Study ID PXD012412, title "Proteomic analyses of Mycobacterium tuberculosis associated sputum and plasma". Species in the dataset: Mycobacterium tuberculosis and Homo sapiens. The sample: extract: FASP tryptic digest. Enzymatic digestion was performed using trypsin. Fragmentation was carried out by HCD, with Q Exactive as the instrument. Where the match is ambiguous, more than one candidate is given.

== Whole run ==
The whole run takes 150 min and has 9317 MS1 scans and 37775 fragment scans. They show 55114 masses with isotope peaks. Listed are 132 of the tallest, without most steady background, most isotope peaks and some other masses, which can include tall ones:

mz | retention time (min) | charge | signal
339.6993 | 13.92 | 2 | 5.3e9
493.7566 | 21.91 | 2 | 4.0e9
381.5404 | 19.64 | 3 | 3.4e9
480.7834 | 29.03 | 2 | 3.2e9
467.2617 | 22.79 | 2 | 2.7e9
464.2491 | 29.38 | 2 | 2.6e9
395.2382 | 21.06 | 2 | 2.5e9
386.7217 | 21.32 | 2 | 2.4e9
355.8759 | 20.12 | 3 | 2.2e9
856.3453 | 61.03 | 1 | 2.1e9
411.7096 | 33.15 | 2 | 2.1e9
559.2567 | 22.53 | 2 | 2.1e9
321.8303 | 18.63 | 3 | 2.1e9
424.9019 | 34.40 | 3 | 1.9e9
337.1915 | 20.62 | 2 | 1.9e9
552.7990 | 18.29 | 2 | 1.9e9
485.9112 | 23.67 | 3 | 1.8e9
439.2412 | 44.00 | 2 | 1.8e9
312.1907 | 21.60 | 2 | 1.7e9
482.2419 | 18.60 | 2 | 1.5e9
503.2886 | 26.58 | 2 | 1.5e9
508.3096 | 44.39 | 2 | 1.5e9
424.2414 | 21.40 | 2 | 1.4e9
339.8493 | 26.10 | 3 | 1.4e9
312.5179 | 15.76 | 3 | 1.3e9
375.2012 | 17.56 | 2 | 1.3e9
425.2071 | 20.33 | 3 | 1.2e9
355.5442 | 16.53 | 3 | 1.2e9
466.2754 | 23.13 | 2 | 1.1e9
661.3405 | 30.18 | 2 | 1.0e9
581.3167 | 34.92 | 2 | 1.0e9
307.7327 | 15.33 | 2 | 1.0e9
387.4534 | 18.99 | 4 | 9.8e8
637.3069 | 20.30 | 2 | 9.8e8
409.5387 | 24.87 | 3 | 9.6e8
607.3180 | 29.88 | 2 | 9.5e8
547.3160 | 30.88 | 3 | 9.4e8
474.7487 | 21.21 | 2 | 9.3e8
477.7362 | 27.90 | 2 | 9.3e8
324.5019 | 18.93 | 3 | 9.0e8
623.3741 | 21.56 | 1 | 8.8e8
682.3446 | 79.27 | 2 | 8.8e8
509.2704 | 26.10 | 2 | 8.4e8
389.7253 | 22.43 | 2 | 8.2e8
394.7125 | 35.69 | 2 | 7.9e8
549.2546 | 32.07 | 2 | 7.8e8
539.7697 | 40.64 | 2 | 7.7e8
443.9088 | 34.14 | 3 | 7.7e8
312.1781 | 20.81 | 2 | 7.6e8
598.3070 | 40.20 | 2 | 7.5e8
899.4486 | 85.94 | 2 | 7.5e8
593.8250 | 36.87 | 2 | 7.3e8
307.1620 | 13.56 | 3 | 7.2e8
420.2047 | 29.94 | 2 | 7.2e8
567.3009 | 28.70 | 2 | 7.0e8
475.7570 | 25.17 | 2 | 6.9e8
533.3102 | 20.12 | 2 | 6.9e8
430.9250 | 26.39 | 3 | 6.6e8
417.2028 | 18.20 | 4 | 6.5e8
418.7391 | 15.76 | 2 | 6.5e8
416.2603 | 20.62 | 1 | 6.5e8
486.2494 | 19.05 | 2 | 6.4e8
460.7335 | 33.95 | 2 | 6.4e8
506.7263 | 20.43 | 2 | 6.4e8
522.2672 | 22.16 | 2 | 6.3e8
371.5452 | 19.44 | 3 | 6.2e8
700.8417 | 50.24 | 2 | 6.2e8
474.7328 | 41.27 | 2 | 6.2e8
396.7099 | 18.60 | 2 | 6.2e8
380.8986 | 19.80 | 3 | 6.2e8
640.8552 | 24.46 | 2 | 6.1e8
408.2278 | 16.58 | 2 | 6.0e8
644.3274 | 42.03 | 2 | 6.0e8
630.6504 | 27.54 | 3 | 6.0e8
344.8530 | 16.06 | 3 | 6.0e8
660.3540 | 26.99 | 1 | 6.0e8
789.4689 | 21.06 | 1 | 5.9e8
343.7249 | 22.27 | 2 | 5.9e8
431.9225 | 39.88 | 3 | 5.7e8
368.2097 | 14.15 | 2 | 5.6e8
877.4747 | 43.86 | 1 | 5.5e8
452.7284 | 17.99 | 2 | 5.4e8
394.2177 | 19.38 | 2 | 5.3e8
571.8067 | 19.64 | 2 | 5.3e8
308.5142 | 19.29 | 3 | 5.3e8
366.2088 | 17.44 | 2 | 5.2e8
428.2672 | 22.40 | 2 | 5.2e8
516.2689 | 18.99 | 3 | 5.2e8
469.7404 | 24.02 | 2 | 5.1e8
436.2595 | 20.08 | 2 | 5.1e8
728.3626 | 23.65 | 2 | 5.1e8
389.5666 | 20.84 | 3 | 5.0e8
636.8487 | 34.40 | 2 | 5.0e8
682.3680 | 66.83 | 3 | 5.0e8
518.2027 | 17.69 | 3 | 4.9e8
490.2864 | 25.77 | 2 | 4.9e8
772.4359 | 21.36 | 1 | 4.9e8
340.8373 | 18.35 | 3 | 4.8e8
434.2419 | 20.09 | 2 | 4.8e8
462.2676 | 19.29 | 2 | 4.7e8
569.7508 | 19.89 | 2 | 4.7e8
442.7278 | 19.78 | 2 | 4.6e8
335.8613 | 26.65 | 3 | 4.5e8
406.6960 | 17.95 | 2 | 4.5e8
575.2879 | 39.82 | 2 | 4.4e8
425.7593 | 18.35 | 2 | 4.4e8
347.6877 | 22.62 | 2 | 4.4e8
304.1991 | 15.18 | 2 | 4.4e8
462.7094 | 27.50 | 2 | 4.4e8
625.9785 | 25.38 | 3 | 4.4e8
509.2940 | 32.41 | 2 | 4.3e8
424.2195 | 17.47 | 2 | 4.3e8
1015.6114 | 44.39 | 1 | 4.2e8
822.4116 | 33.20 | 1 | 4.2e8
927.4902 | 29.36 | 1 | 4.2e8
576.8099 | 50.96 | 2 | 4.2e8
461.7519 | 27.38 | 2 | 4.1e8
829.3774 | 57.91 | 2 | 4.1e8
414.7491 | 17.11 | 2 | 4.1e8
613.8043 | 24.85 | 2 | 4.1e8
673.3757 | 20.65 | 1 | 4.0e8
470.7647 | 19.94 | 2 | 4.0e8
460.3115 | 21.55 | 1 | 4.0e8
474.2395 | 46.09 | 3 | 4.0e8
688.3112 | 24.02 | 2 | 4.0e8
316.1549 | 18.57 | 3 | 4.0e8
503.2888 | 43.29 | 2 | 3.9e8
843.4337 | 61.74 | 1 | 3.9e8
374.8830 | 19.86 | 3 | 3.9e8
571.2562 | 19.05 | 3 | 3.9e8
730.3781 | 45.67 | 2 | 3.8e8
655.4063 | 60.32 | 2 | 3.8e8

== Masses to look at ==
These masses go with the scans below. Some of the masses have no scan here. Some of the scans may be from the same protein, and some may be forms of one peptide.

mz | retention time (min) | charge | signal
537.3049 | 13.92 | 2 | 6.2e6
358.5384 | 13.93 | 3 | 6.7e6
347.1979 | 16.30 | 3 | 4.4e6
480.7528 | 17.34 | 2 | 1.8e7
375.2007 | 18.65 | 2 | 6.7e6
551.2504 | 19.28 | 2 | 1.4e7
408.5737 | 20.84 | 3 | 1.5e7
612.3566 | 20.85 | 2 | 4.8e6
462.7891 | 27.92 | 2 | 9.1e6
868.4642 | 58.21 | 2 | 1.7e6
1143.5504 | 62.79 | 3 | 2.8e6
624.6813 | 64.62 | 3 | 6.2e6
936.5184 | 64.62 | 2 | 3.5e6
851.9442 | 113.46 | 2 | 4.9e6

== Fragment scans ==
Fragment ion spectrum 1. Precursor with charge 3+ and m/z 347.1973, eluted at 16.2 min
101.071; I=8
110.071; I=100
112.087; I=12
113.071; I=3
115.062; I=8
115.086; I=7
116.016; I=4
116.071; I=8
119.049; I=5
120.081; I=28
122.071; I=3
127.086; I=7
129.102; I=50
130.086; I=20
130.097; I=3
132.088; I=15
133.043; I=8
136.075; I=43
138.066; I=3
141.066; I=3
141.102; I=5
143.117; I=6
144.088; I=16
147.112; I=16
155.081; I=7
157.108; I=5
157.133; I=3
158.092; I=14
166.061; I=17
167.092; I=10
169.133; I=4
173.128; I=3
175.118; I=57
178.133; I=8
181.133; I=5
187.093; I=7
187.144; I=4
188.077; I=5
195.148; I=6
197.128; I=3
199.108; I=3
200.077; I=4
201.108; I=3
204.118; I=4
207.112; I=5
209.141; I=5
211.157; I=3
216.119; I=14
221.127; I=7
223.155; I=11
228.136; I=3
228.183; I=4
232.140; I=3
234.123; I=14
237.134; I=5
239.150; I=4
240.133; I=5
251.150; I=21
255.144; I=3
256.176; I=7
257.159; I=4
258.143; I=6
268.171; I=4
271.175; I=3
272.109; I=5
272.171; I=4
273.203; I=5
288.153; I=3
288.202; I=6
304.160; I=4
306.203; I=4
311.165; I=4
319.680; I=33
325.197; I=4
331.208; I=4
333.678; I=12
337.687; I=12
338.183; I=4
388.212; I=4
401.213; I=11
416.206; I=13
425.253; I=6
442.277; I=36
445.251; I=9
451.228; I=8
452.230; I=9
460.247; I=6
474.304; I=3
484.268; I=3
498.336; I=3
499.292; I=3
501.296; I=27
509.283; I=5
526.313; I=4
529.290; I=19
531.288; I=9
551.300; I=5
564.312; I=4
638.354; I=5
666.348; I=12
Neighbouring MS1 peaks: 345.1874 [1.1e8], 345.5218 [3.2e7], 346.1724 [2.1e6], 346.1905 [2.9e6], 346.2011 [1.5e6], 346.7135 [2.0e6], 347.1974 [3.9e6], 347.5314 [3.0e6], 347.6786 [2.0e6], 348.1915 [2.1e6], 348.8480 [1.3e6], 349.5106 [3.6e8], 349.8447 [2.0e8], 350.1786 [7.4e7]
Assignment: RVC[+57.0215]LHVQK
Confidence: very likely, 95%
Other candidates: none in contention
Fragment annotation: 101.071 = Imm-Q | 110.071 = Imm-H | 112.087 = Imm-R-NH3 | 120.081 = b2-NH3++ | 129.102 = y1-H2O+ | 130.086 = y1-NH3+ | 133.043 = Imm-C(cam) | 147.112 = y1+ | 228.183 = a2+ | 239.150 = b2-NH3+ | 256.176 = b2+ | 257.159 = y2-H2O+ | 258.143 = y2-NH3+ | 333.678 = b5++ | 388.212 = a3+ | 416.206 = b3+ | 501.296 = a4+ | 529.290 = b4+ | 638.354 = a5+ | 666.348 = b5+

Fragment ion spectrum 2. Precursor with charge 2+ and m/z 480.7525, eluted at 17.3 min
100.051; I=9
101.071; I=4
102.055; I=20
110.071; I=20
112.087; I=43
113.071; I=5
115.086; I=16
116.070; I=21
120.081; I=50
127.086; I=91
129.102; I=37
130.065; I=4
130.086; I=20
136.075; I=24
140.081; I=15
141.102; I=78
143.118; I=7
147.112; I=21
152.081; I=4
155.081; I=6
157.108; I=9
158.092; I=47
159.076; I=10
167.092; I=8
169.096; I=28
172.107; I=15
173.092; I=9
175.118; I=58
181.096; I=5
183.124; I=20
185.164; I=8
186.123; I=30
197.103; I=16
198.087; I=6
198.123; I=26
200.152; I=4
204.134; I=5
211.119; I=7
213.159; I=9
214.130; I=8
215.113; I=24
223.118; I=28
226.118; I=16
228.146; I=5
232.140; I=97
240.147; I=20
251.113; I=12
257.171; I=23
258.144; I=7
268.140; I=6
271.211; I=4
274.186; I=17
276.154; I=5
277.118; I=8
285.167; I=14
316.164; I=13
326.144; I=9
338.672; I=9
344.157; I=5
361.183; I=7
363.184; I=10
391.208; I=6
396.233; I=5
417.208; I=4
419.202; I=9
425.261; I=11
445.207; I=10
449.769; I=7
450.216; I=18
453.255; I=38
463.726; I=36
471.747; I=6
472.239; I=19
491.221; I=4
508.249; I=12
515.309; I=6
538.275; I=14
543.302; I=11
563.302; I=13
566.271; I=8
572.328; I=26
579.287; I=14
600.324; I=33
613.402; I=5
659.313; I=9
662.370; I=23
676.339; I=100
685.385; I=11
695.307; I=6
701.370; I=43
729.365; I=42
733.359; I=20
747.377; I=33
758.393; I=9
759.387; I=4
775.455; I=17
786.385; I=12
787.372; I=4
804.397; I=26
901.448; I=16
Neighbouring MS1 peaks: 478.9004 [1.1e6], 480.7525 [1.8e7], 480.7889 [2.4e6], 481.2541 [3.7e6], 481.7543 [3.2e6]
Assignment: [+57.0215]-RAPAFEGR
Confidence: very likely, 85%
Other candidates: none in contention
Fragment annotation: 102.055 = Imm-E | 112.087 = Imm-R-NH3 | 120.081 = Imm-F | 157.108 = y1-H2O+ | 158.092 = y1-NH3+ | 175.118 = y1+ | 214.130 = b1+ | 215.113 = y2-NH3+ | 232.140 = y2+ | 257.171 = a2+ | 268.140 = b2-NH3+ | 285.167 = b2+ | 316.164 = internal PAF | 338.672 = y6++ | 344.157 = y3-NH3+ | 361.183 = y3+ | 425.261 = a4+ | 445.207 = internal PAFE | 453.255 = b4+ | 471.747 = parent-H2O++ | 472.239 = parent-NH3++ | 491.221 = y4-NH3+ | 508.249 = y4+ | 572.328 = a5+ | 579.287 = y5+ | 600.324 = b5+ | 659.313 = y6-NH3+ | 676.339 = y6+ | 701.370 = a6+ | 729.365 = b6+ | 747.377 = y7+ | 758.393 = a7+ | 786.385 = b7+

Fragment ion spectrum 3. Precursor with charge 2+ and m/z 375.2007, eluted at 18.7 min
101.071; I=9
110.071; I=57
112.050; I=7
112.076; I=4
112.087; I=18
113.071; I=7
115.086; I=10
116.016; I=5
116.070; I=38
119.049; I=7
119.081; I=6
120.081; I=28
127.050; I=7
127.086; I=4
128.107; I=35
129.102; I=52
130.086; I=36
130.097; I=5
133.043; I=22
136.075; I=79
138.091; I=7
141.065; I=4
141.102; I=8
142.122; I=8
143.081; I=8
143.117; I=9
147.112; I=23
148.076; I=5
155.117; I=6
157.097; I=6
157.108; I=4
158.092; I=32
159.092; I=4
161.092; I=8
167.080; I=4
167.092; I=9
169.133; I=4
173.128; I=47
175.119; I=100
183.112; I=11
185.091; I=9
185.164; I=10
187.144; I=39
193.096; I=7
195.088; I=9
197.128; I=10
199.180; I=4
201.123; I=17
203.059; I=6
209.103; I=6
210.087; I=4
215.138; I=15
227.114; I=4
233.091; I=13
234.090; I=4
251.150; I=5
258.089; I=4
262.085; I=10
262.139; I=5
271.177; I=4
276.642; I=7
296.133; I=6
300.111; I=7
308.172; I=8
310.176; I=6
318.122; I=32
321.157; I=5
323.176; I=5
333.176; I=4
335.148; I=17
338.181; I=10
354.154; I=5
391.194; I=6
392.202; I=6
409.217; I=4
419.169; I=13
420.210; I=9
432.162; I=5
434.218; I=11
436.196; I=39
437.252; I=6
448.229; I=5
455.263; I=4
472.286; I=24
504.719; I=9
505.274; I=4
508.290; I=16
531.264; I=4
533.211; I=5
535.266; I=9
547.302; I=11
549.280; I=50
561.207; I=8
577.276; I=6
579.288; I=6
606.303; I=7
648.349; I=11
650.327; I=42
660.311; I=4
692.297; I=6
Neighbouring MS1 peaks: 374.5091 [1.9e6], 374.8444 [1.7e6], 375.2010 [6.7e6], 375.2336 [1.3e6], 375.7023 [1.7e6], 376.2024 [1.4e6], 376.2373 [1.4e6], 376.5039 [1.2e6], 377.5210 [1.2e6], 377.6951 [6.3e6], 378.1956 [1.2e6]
Assignment: TVTAAMR
Confidence: likely, 75%
Other candidates: none in contention
Fragment annotation: 112.087 = Imm-R-NH3 | 157.108 = y1-H2O+ | 158.092 = y1-NH3+ | 173.128 = a2+ | 175.119 = y1+ | 183.112 = b2-H2O+ | 201.123 = b2+ | 448.229 = y4+ | 531.264 = y5-H2O+ | 549.280 = y5+ | 648.349 = y6+

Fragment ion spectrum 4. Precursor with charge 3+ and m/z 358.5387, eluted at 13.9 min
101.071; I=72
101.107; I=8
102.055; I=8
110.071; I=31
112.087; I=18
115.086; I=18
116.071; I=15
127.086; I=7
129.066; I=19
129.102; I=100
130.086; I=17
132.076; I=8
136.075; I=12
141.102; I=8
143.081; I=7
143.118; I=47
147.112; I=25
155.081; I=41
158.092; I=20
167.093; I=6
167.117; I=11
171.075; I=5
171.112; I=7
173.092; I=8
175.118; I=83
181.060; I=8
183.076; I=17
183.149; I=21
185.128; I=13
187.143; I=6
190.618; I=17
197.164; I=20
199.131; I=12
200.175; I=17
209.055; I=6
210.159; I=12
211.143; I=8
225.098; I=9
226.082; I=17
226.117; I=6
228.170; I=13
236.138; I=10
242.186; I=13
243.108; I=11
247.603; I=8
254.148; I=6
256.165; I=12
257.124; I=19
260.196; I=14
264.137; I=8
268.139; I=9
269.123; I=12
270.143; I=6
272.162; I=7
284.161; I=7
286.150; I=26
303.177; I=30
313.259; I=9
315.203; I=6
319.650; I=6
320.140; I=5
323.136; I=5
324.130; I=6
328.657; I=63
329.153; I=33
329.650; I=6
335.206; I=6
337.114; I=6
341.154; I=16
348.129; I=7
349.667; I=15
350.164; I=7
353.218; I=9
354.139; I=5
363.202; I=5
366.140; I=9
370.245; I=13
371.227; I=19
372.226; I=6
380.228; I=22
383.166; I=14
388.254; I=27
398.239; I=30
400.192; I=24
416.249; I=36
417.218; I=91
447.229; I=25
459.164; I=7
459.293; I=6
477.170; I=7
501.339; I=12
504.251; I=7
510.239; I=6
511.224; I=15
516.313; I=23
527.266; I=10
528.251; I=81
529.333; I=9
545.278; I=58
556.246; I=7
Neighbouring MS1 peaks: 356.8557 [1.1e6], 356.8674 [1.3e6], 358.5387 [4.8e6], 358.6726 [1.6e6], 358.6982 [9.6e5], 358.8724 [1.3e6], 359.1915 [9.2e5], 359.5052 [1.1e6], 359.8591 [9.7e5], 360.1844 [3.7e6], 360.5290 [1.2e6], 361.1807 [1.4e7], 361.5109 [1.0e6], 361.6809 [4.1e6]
Assignment: KVSTLQNQR
Confidence: near certain, 99%
Other candidates: none in contention
Fragment annotation: 101.071 = Imm-Q | 101.107 = a1+ | 112.087 = Imm-R-NH3 | 158.092 = y1-NH3+ | 175.118 = y1+ | 200.175 = a2+ | 210.159 = b2-H2O+ | 211.143 = b2-NH3+ | 228.170 = b2+ | 256.165 = b5-H2O++ | 286.150 = y2-NH3+ | 303.177 = y2+ | 315.203 = b3+ | 388.254 = a4+ | 398.239 = b4-H2O+ | 400.192 = y3-NH3+ | 416.249 = b4+ | 417.218 = y3+ | 501.339 = a5+ | 527.266 = y4-H2O+ | 528.251 = y4-NH3+ | 529.333 = b5+ | 545.278 = y4+

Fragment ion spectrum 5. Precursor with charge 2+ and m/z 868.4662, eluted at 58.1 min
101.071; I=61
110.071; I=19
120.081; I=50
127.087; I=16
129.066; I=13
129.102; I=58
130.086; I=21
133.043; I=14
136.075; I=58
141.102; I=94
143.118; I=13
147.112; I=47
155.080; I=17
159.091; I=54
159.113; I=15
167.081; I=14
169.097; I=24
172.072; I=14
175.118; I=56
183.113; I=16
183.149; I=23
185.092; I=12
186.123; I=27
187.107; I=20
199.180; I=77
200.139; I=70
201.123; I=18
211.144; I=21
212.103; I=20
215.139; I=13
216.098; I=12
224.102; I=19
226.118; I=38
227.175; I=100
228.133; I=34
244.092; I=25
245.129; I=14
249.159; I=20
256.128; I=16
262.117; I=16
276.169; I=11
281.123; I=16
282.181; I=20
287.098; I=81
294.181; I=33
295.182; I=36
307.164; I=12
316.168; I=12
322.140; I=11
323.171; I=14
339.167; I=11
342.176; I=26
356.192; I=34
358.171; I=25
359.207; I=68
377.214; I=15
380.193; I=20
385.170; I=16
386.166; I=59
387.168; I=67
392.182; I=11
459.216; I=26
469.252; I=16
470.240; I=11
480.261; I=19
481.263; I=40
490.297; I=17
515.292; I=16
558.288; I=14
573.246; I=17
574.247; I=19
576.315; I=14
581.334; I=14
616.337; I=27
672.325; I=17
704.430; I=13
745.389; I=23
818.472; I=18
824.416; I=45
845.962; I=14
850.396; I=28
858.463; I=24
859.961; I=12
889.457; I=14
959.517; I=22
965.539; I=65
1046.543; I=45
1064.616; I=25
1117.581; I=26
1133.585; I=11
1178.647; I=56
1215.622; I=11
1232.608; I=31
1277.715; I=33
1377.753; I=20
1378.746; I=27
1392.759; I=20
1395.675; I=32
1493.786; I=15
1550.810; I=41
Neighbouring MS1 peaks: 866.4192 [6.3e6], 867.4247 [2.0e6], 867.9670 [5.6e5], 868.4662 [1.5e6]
Assignment: K[+57.0215]GTDVNVFNTILTTR
Confidence: toss-up, 45%
Other candidates: [+57.0215]-KGTDVNVFNTILTTR (toss-up, 40%)
Fragment annotation (first sequence): 120.081 = Imm-F | 175.118 = y1+ | 226.118 = b2-NH3+ | 276.169 = y2+ | 359.207 = y3-H2O+ | 377.214 = y3+ | 459.216 = b4+ | 490.297 = y4+ | 558.288 = b5+ | 672.325 = b6+ | 704.430 = y6+ | 818.472 = y7+ | 859.961 = parent-NH3++ | 965.539 = y8+ | 1064.616 = y9+ | 1178.647 = y10+ | 1277.715 = y11+ | 1392.759 = y12+ | 1493.786 = y13+ | 1550.810 = y14+

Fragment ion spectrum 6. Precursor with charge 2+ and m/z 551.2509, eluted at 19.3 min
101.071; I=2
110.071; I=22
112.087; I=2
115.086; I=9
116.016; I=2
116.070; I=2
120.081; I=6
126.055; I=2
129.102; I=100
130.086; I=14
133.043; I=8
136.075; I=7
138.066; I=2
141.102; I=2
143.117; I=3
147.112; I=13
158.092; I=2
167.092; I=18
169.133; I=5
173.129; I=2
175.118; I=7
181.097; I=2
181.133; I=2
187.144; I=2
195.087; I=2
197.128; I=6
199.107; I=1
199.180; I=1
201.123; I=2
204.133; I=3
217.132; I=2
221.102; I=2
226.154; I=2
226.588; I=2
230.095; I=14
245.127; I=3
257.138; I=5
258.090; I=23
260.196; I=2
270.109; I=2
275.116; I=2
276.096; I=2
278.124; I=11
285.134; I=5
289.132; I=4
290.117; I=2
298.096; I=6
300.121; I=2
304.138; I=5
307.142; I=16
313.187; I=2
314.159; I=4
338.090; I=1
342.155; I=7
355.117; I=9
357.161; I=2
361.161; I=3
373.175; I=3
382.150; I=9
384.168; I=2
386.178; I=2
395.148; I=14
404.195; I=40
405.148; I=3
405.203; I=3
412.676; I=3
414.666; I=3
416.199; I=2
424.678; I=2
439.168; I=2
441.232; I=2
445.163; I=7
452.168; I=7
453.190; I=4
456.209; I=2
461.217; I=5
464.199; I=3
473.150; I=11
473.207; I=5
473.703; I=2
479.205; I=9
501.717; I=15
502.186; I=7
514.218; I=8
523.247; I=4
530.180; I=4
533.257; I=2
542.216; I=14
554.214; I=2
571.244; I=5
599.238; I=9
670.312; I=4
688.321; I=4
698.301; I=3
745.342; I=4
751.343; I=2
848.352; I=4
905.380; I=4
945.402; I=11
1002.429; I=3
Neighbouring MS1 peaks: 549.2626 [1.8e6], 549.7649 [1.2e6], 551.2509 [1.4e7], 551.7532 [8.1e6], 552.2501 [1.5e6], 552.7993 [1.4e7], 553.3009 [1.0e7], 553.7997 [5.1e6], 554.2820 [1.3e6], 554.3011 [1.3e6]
Assignment: VPC[+57.0215]H[+57.0215]FPC[+57.0215]K
Confidence: likely, 65%
Other candidates: [+57.0215]-VPC[+57.0215]HFPC[+57.0215]K (long shot, 5%)
Fragment annotation (first sequence): 110.071 = Imm-H | 120.081 = Imm-F | 129.102 = y1-H2O+ | 130.086 = y1-NH3+ | 133.043 = Imm-C(cam) | 147.112 = y1+ | 169.133 = a2+ | 197.128 = b2+ | 289.132 = y2-H2O+ | 290.117 = y2-NH3+ | 307.142 = y2+ | 357.161 = b3+ | 373.175 = y5++ | 404.195 = y3+ | 452.168 = internal PC[+57.0215]H[+57.0215] | 453.190 = y6++ | 501.717 = y7++ | 502.186 = internal C[+57.0215]H[+57.0215]F | 599.238 = internal PC[+57.0215]H[+57.0215]F | 670.312 = a5+ | 698.301 = b5+ | 745.342 = y5+ | 905.380 = y6+ | 1002.429 = y7+

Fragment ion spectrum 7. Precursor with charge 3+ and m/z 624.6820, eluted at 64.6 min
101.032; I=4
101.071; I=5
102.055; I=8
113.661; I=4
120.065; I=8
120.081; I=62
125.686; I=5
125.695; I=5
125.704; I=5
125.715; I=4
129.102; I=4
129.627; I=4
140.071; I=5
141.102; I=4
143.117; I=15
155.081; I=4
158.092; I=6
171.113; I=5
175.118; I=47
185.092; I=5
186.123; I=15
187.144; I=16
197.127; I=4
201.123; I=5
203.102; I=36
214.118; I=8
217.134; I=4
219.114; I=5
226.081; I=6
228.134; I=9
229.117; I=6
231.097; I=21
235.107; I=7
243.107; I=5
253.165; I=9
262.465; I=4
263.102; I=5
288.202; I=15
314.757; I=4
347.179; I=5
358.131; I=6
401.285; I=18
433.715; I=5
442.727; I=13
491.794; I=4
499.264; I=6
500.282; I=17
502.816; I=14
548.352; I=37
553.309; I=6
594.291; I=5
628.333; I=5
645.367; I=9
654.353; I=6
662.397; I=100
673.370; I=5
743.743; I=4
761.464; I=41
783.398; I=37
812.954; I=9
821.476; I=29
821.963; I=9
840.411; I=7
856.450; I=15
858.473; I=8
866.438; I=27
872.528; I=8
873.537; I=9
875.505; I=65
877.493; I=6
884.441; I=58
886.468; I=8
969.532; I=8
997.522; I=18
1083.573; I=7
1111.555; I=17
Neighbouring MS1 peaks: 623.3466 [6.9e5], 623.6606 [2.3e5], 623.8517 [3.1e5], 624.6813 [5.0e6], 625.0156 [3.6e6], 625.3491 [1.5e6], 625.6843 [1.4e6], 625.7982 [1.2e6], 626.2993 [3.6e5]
Assignment: TELRPGETLNVNFLLR
Confidence: near certain, 99%
Other candidates: none in contention
Fragment annotation: 102.055 = Imm-E | 120.081 = Imm-F | 155.081 = internal PG | 158.092 = y1-NH3+ | 175.118 = y1+ | 186.123 = internal NV-CO | 203.102 = a2+ | 214.118 = internal NV | 228.134 = internal LN | 231.097 = b2+ | 288.202 = y2+ | 401.285 = y3+ | 433.715 = b8-H2O++ | 442.727 = b8++ | 499.264 = b9++ | 500.282 = b4+ | 548.352 = y4+ | 645.367 = y5-NH3+ | 654.353 = b6+ | 662.397 = y5+ | 761.464 = y6+ | 783.398 = b7+ | 812.954 = y14-NH3++ | 821.476 = y14++ | 856.450 = a8+ | 858.473 = y7-NH3+ | 866.438 = b8-H2O+ | 875.505 = y7+ | 884.441 = b8+ | 969.532 = a9+ | 997.522 = b9+

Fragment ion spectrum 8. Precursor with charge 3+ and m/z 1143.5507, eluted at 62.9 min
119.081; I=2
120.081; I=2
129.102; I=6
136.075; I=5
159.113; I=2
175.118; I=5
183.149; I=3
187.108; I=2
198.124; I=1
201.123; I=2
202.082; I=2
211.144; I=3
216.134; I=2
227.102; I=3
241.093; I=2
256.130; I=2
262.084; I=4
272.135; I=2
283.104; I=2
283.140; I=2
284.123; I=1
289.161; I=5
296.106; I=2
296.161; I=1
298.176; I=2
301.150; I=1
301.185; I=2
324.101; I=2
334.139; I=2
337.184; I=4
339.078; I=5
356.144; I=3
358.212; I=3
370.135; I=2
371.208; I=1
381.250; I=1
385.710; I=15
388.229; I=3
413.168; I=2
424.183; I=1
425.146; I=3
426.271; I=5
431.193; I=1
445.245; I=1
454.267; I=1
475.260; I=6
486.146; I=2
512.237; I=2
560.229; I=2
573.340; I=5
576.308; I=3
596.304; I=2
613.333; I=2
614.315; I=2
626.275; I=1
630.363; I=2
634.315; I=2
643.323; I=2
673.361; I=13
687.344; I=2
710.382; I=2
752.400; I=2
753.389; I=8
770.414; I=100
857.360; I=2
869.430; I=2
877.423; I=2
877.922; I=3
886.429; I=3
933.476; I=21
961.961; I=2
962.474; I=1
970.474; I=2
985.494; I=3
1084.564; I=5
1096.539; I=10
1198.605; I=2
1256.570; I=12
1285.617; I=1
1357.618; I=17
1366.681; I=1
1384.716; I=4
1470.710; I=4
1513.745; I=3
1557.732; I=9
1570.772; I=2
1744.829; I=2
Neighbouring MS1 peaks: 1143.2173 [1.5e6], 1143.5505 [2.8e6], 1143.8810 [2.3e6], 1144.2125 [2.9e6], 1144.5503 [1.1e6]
Assignment: LGASIPC[+57.0215]RSPGC[+57.0215]PRLYHFPC[+57.0215]ATASGSFLSMK isolated at M+3
Confidence: toss-up, 40%
Other candidates: none in contention
Fragment annotation: 120.081 = Imm-F | 136.075 = Imm-Y | 961.961 = b17++ | 1096.539 = b11+ | 1256.570 = b12+ | 1357.618 = b25++

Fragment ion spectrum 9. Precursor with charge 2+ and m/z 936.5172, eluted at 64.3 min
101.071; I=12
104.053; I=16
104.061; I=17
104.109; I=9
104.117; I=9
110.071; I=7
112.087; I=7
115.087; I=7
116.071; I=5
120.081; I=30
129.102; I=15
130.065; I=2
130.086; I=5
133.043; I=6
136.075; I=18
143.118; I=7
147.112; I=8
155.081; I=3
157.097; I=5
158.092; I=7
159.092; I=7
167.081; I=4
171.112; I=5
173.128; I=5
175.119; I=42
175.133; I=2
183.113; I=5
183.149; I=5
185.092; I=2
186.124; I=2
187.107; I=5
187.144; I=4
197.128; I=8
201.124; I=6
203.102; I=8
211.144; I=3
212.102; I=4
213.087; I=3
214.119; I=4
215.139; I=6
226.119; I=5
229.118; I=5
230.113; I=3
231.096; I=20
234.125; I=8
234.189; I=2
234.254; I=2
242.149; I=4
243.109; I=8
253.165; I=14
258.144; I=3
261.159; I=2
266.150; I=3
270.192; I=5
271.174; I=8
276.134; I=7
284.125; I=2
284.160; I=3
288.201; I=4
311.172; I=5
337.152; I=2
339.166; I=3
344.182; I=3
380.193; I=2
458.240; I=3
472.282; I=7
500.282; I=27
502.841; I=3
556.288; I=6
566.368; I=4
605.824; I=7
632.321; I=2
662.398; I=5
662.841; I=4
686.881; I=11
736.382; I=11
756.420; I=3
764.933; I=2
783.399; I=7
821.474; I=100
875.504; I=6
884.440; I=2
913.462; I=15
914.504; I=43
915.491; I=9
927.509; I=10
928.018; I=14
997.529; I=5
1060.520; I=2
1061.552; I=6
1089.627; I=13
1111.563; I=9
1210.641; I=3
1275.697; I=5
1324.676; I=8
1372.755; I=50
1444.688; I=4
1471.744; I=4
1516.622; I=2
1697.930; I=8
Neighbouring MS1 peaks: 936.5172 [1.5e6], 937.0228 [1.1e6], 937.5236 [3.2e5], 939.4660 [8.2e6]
The same neutral mass as scan 7, in a different charge state and at about the same time. Recurring here: scan 7's b7+, b8+, b9+, y1+, y2+, y5+, y7+ and y14++.
Assignment: TELRPGETLNVNFLLR
Confidence: near certain, 99%
Other candidates: none in contention
Fragment annotation: 112.087 = Imm-R-NH3 | 120.081 = Imm-F | 155.081 = internal PG | 158.092 = y1-NH3+ | 175.119 = y1+ | 186.124 = internal NV-CO | 187.144 = internal TL-CO | 197.128 = internal TL-H2O | 203.102 = a2+ | 213.087 = b2-H2O+ | 214.119 = internal NV | 215.139 = internal TL | 231.096 = b2+ | 261.159 = internal FL | 270.192 = y2-H2O+ | 271.174 = y2-NH3+ | 284.125 = internal PGE | 288.201 = y2+ | 344.182 = b3+ | 500.282 = b4+ | 556.288 = b10++ | 605.824 = b11++ | 662.398 = y5+ | 662.841 = b12++ | 686.881 = y12++ | 736.382 = b13++ | 756.420 = y13-NH3++ | 764.933 = y13++ | 783.399 = b7+ | 821.474 = y14++ | 875.504 = y7+ | 884.440 = b8+ | 927.509 = parent-H2O++ | 928.018 = parent-NH3++ | 997.529 = b9+ | 1089.627 = y9+ | 1111.563 = b10+ | 1210.641 = b11+ | 1275.697 = y11+ | 1324.676 = b12+ | 1372.755 = y12+ | 1471.744 = b13+ | 1697.930 = b15+

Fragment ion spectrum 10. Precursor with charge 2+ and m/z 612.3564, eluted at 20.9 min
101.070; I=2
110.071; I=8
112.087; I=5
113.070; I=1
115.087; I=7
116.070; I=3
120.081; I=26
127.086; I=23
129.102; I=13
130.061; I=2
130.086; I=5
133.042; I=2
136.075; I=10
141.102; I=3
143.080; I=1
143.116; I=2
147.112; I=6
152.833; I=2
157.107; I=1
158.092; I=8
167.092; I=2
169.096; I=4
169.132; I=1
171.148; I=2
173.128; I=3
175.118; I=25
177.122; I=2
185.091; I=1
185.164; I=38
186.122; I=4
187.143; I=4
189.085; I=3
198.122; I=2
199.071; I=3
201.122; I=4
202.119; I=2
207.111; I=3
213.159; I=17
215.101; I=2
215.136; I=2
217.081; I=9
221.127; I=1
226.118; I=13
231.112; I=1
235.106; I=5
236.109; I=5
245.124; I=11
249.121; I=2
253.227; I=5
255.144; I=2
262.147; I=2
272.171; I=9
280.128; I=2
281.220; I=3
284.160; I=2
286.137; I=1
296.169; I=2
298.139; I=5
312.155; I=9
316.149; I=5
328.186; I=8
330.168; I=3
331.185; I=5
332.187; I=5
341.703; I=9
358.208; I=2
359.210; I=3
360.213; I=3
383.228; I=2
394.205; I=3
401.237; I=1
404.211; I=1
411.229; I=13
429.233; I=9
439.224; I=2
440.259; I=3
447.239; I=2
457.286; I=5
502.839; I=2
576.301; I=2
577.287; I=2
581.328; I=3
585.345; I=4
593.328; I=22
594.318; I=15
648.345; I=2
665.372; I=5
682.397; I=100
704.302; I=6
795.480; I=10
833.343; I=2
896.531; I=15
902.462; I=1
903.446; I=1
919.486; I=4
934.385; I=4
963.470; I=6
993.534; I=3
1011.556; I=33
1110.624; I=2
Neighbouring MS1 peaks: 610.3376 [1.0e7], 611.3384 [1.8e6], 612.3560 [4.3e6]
Assignment: LVDTLPQK[+57.0215]PR
Confidence: very likely, 90%
Other candidates: none in contention
Fragment annotation: 101.070 = Imm-Q | 112.087 = Imm-R-NH3 | 157.107 = y1-H2O+ | 158.092 = y1-NH3+ | 175.118 = y1+ | 185.164 = a2+ | 189.085 = internal DT-CO | 198.122 = internal PQ-CO | 199.071 = internal DT-H2O | 213.159 = b2+ | 215.101 = internal VD | 217.081 = internal DT | 226.118 = internal PQ | 255.144 = y2-NH3+ | 272.171 = y2+ | 298.139 = internal VDT-H2O | 312.155 = internal DTL-H2O | 316.149 = internal VDT | 328.186 = b3+ | 330.168 = internal DTL | 341.703 = y5++ | 401.237 = a4+ | 429.233 = b4+ | 440.259 = y3-NH3+ | 457.286 = y3+ | 585.345 = y4+ | 665.372 = y5-NH3+ | 682.397 = y5+ | 795.480 = y6+ | 896.531 = y7+ | 1011.556 = y8+ | 1110.624 = y9+

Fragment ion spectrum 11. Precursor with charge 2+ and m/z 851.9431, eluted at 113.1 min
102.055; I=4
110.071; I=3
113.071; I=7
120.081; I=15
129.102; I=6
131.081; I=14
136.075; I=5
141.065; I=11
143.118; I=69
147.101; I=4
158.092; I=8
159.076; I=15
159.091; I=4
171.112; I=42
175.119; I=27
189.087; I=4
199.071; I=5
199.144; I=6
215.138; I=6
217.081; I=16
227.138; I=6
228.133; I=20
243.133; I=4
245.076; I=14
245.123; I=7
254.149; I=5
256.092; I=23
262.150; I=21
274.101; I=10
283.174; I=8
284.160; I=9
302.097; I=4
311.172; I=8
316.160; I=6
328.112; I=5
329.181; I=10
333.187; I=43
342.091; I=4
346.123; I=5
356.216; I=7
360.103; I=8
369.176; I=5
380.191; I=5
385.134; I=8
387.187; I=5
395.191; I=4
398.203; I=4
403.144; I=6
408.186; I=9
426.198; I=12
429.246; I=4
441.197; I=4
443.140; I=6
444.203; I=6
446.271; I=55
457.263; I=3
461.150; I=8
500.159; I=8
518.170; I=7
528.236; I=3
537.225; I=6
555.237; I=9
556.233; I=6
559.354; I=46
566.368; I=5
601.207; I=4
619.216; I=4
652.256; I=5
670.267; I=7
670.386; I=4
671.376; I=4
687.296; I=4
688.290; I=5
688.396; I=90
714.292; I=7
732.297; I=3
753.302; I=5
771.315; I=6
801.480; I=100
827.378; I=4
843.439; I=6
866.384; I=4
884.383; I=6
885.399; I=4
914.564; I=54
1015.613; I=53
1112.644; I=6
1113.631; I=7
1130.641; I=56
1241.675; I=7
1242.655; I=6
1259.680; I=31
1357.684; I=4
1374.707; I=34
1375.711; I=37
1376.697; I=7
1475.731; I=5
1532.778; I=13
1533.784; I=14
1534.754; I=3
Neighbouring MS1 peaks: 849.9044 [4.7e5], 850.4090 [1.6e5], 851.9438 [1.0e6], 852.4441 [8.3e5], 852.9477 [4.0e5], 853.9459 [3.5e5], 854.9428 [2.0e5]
Assignment: GLGTDEDTLIEILASR
Confidence: near certain, 99%
Other candidates: none in contention
Fragment annotation: 102.055 = Imm-E | 131.081 = internal GT-CO | 141.065 = internal GT-H2O | 143.118 = a2+ | 158.092 = y1-NH3+ | 159.076 = internal GT | 171.112 = b2+ | 175.119 = y1+ | 189.087 = internal TD-CO | 199.071 = internal TD-H2O | 215.138 = internal TL | 217.081 = internal TD | 228.133 = b3+ | 243.133 = internal IE | 245.076 = internal DE | 245.123 = y2-NH3+ | 256.092 = internal GTD-H2O | 262.150 = y2+ | 274.101 = internal GTD | 311.172 = b4-H2O+ | 316.160 = y3-NH3+ | 328.112 = internal TDE-H2O | 329.181 = b4+ | 333.187 = y3+ | 342.091 = internal DED-H2O | 346.123 = internal TDE | 356.216 = internal LIE | 360.103 = internal DED | 387.187 = internal LGTD | 403.144 = internal GTDE | 426.198 = b5-H2O+ | 429.246 = y4-NH3+ | 444.203 = b5+ | 446.271 = y4+ | 457.263 = internal TLIE | 461.150 = internal TDED | 555.237 = b6-H2O+ | 559.354 = y5+ | 670.267 = b7-H2O+ | 670.386 = y6-H2O+ | 671.376 = y6-NH3+ | 688.396 = y6+ | 771.315 = b8-H2O+ | 801.480 = y7+ | 914.564 = y8+ | 1015.613 = y9+ | 1130.641 = y10+ | 1241.675 = y11-H2O+ | 1242.655 = y11-NH3+ | 1259.680 = y11+ | 1357.684 = y12-NH3+ | 1374.707 = y12+ | 1375.711 = y12+ isotope | 1532.778 = y14+ | 1533.784 = y14+ isotope

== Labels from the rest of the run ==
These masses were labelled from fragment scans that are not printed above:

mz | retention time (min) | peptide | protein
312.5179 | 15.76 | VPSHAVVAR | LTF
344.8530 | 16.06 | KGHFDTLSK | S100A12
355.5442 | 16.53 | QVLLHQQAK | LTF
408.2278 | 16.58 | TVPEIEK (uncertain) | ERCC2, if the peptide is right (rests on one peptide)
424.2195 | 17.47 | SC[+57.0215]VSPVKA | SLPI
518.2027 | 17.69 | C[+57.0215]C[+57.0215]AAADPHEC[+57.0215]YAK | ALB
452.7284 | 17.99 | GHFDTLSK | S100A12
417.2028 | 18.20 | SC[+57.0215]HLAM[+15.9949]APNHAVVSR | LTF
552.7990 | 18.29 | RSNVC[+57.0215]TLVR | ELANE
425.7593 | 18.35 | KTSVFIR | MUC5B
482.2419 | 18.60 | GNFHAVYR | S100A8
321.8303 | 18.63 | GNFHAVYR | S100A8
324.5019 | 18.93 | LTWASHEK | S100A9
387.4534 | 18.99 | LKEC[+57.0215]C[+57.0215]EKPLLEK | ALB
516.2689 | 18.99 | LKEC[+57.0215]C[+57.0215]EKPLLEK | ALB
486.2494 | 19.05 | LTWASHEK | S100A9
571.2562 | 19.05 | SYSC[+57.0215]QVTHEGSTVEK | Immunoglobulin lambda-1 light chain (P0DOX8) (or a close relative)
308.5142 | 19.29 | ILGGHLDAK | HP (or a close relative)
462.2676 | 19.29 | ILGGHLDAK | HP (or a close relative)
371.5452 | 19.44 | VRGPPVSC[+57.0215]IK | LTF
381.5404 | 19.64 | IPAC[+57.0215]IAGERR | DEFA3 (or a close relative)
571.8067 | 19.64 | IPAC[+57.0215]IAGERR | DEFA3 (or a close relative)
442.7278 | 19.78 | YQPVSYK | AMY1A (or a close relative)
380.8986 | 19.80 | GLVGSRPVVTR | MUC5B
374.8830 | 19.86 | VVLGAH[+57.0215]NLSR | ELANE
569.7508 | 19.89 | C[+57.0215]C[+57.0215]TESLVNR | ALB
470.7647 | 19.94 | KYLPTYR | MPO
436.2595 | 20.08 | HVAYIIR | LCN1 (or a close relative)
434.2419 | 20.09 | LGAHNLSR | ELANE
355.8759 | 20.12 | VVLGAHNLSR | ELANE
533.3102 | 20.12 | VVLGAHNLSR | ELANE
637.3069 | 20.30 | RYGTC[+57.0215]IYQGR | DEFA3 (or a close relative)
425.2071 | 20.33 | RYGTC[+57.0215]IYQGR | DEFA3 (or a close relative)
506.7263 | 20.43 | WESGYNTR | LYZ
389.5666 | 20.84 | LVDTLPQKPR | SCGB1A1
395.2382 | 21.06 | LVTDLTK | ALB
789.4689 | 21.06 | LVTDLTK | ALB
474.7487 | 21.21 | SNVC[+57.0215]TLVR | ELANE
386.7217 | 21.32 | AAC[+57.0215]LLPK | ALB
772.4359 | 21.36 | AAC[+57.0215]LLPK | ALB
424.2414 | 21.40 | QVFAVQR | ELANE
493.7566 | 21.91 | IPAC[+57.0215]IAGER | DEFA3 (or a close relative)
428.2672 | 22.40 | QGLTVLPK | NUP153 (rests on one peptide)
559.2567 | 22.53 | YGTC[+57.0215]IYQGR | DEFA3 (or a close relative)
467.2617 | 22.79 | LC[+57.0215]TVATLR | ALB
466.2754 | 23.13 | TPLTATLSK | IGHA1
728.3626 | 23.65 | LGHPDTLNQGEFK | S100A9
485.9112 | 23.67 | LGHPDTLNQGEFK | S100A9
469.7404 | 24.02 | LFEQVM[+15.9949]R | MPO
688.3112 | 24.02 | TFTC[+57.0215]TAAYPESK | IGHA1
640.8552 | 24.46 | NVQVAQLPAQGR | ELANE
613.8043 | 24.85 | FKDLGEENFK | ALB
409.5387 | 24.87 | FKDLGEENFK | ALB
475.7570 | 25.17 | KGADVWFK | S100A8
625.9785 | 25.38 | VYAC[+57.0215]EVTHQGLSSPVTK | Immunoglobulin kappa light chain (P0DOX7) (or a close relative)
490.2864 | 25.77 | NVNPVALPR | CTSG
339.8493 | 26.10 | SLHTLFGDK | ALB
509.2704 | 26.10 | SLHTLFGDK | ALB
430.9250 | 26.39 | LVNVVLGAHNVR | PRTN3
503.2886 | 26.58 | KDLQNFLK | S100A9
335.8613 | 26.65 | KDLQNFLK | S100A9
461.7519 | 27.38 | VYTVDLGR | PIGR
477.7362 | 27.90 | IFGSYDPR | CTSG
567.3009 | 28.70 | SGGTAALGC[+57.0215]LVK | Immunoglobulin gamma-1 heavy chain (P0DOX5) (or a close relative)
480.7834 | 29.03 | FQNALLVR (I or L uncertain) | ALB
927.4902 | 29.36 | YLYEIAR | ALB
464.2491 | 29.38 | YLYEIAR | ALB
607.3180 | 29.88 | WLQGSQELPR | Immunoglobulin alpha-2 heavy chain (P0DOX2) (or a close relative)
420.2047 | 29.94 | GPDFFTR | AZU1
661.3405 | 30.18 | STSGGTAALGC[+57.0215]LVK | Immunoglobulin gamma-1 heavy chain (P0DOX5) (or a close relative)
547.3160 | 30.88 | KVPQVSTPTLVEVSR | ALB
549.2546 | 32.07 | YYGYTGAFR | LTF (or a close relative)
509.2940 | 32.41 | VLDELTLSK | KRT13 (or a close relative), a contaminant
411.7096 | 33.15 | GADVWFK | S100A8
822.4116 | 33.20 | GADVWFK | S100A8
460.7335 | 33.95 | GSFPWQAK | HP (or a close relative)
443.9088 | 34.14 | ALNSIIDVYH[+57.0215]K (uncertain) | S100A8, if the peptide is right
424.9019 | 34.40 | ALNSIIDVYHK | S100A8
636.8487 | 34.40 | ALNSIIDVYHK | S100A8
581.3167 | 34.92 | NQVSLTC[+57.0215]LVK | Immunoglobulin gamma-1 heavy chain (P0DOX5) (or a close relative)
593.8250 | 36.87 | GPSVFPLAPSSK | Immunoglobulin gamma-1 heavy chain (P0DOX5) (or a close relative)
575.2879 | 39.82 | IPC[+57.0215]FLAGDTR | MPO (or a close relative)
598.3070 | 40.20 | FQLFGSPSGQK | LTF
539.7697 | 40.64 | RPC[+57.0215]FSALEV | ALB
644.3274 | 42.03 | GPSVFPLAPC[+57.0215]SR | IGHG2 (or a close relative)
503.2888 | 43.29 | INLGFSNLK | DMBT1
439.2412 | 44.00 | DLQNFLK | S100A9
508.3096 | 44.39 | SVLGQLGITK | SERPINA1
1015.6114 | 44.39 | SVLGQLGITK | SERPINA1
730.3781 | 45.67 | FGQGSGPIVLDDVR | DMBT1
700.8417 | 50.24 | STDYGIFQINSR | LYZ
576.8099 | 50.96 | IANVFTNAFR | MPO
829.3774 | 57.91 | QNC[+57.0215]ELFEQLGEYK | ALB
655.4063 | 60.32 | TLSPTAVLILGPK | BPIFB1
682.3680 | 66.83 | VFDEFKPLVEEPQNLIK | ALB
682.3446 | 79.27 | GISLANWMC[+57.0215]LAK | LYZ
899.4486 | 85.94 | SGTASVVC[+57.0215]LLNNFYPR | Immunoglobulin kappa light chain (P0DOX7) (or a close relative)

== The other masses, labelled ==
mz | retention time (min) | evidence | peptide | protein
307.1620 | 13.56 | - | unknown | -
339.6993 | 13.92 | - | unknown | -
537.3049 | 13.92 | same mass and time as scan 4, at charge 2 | KVSTLQNQR | ITGAM
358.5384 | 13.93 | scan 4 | KVSTLQNQR | ITGAM
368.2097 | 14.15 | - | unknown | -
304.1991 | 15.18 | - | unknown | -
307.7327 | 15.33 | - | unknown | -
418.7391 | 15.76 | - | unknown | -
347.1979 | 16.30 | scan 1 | RVC[+57.0215]LHVQK | ITGAM
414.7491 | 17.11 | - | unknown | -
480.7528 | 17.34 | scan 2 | [+57.0215]-RAPAFEGR | PIGR
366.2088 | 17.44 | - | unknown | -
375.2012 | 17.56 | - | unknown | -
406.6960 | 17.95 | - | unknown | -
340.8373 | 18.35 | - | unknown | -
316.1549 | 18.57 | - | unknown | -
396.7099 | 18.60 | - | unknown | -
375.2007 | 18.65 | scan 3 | TVTAAMR (uncertain) | WDFY3, if the peptide is right
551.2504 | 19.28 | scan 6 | VPC[+57.0215]H[+57.0215]FPC[+57.0215]K (uncertain) | PIGR, if the peptide is right
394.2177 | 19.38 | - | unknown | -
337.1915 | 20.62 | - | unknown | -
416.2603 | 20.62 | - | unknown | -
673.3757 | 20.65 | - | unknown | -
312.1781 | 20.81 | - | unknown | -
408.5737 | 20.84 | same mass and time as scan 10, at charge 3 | LVDTLPQK[+57.0215]PR | SCGB1A1
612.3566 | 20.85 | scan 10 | LVDTLPQK[+57.0215]PR | SCGB1A1
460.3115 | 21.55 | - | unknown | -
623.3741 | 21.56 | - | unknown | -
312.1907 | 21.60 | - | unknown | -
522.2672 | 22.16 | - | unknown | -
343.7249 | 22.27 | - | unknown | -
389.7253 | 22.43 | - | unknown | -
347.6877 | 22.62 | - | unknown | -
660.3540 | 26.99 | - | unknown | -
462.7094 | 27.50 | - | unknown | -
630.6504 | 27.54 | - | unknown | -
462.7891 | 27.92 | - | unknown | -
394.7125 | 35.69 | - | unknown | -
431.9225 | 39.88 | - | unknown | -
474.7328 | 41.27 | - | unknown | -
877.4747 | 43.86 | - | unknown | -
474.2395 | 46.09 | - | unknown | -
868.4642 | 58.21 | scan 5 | K[+57.0215]GTDVNVFNTILTTR (site uncertain) | ANXA1
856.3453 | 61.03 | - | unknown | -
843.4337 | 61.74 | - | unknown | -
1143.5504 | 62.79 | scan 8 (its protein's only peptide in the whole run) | LGASIPC[+57.0215]RSPGC[+57.0215]PRLYHFPC[+57.0215]ATASGSFLSMK isolated at M+3 (only a guess) | KMT2D, if the peptide is right (rests on one peptide)
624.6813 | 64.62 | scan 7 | TELRPGETLNVNFLLR | C3
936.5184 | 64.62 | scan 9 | TELRPGETLNVNFLLR | C3
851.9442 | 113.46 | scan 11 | GLGTDEDTLIEILASR | ANXA1

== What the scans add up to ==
- Scans 1 and 4: 2 peptides of Integrin alpha-M (ITGAM, P11215). These scans cover residues 652-659 and 830-838 of its 1152 residues.
- Scans 5 and 11: 2 peptides of Annexin A1 (ANXA1, P04083). These scans cover residues 129-144 and 214-228 of its 346 residues.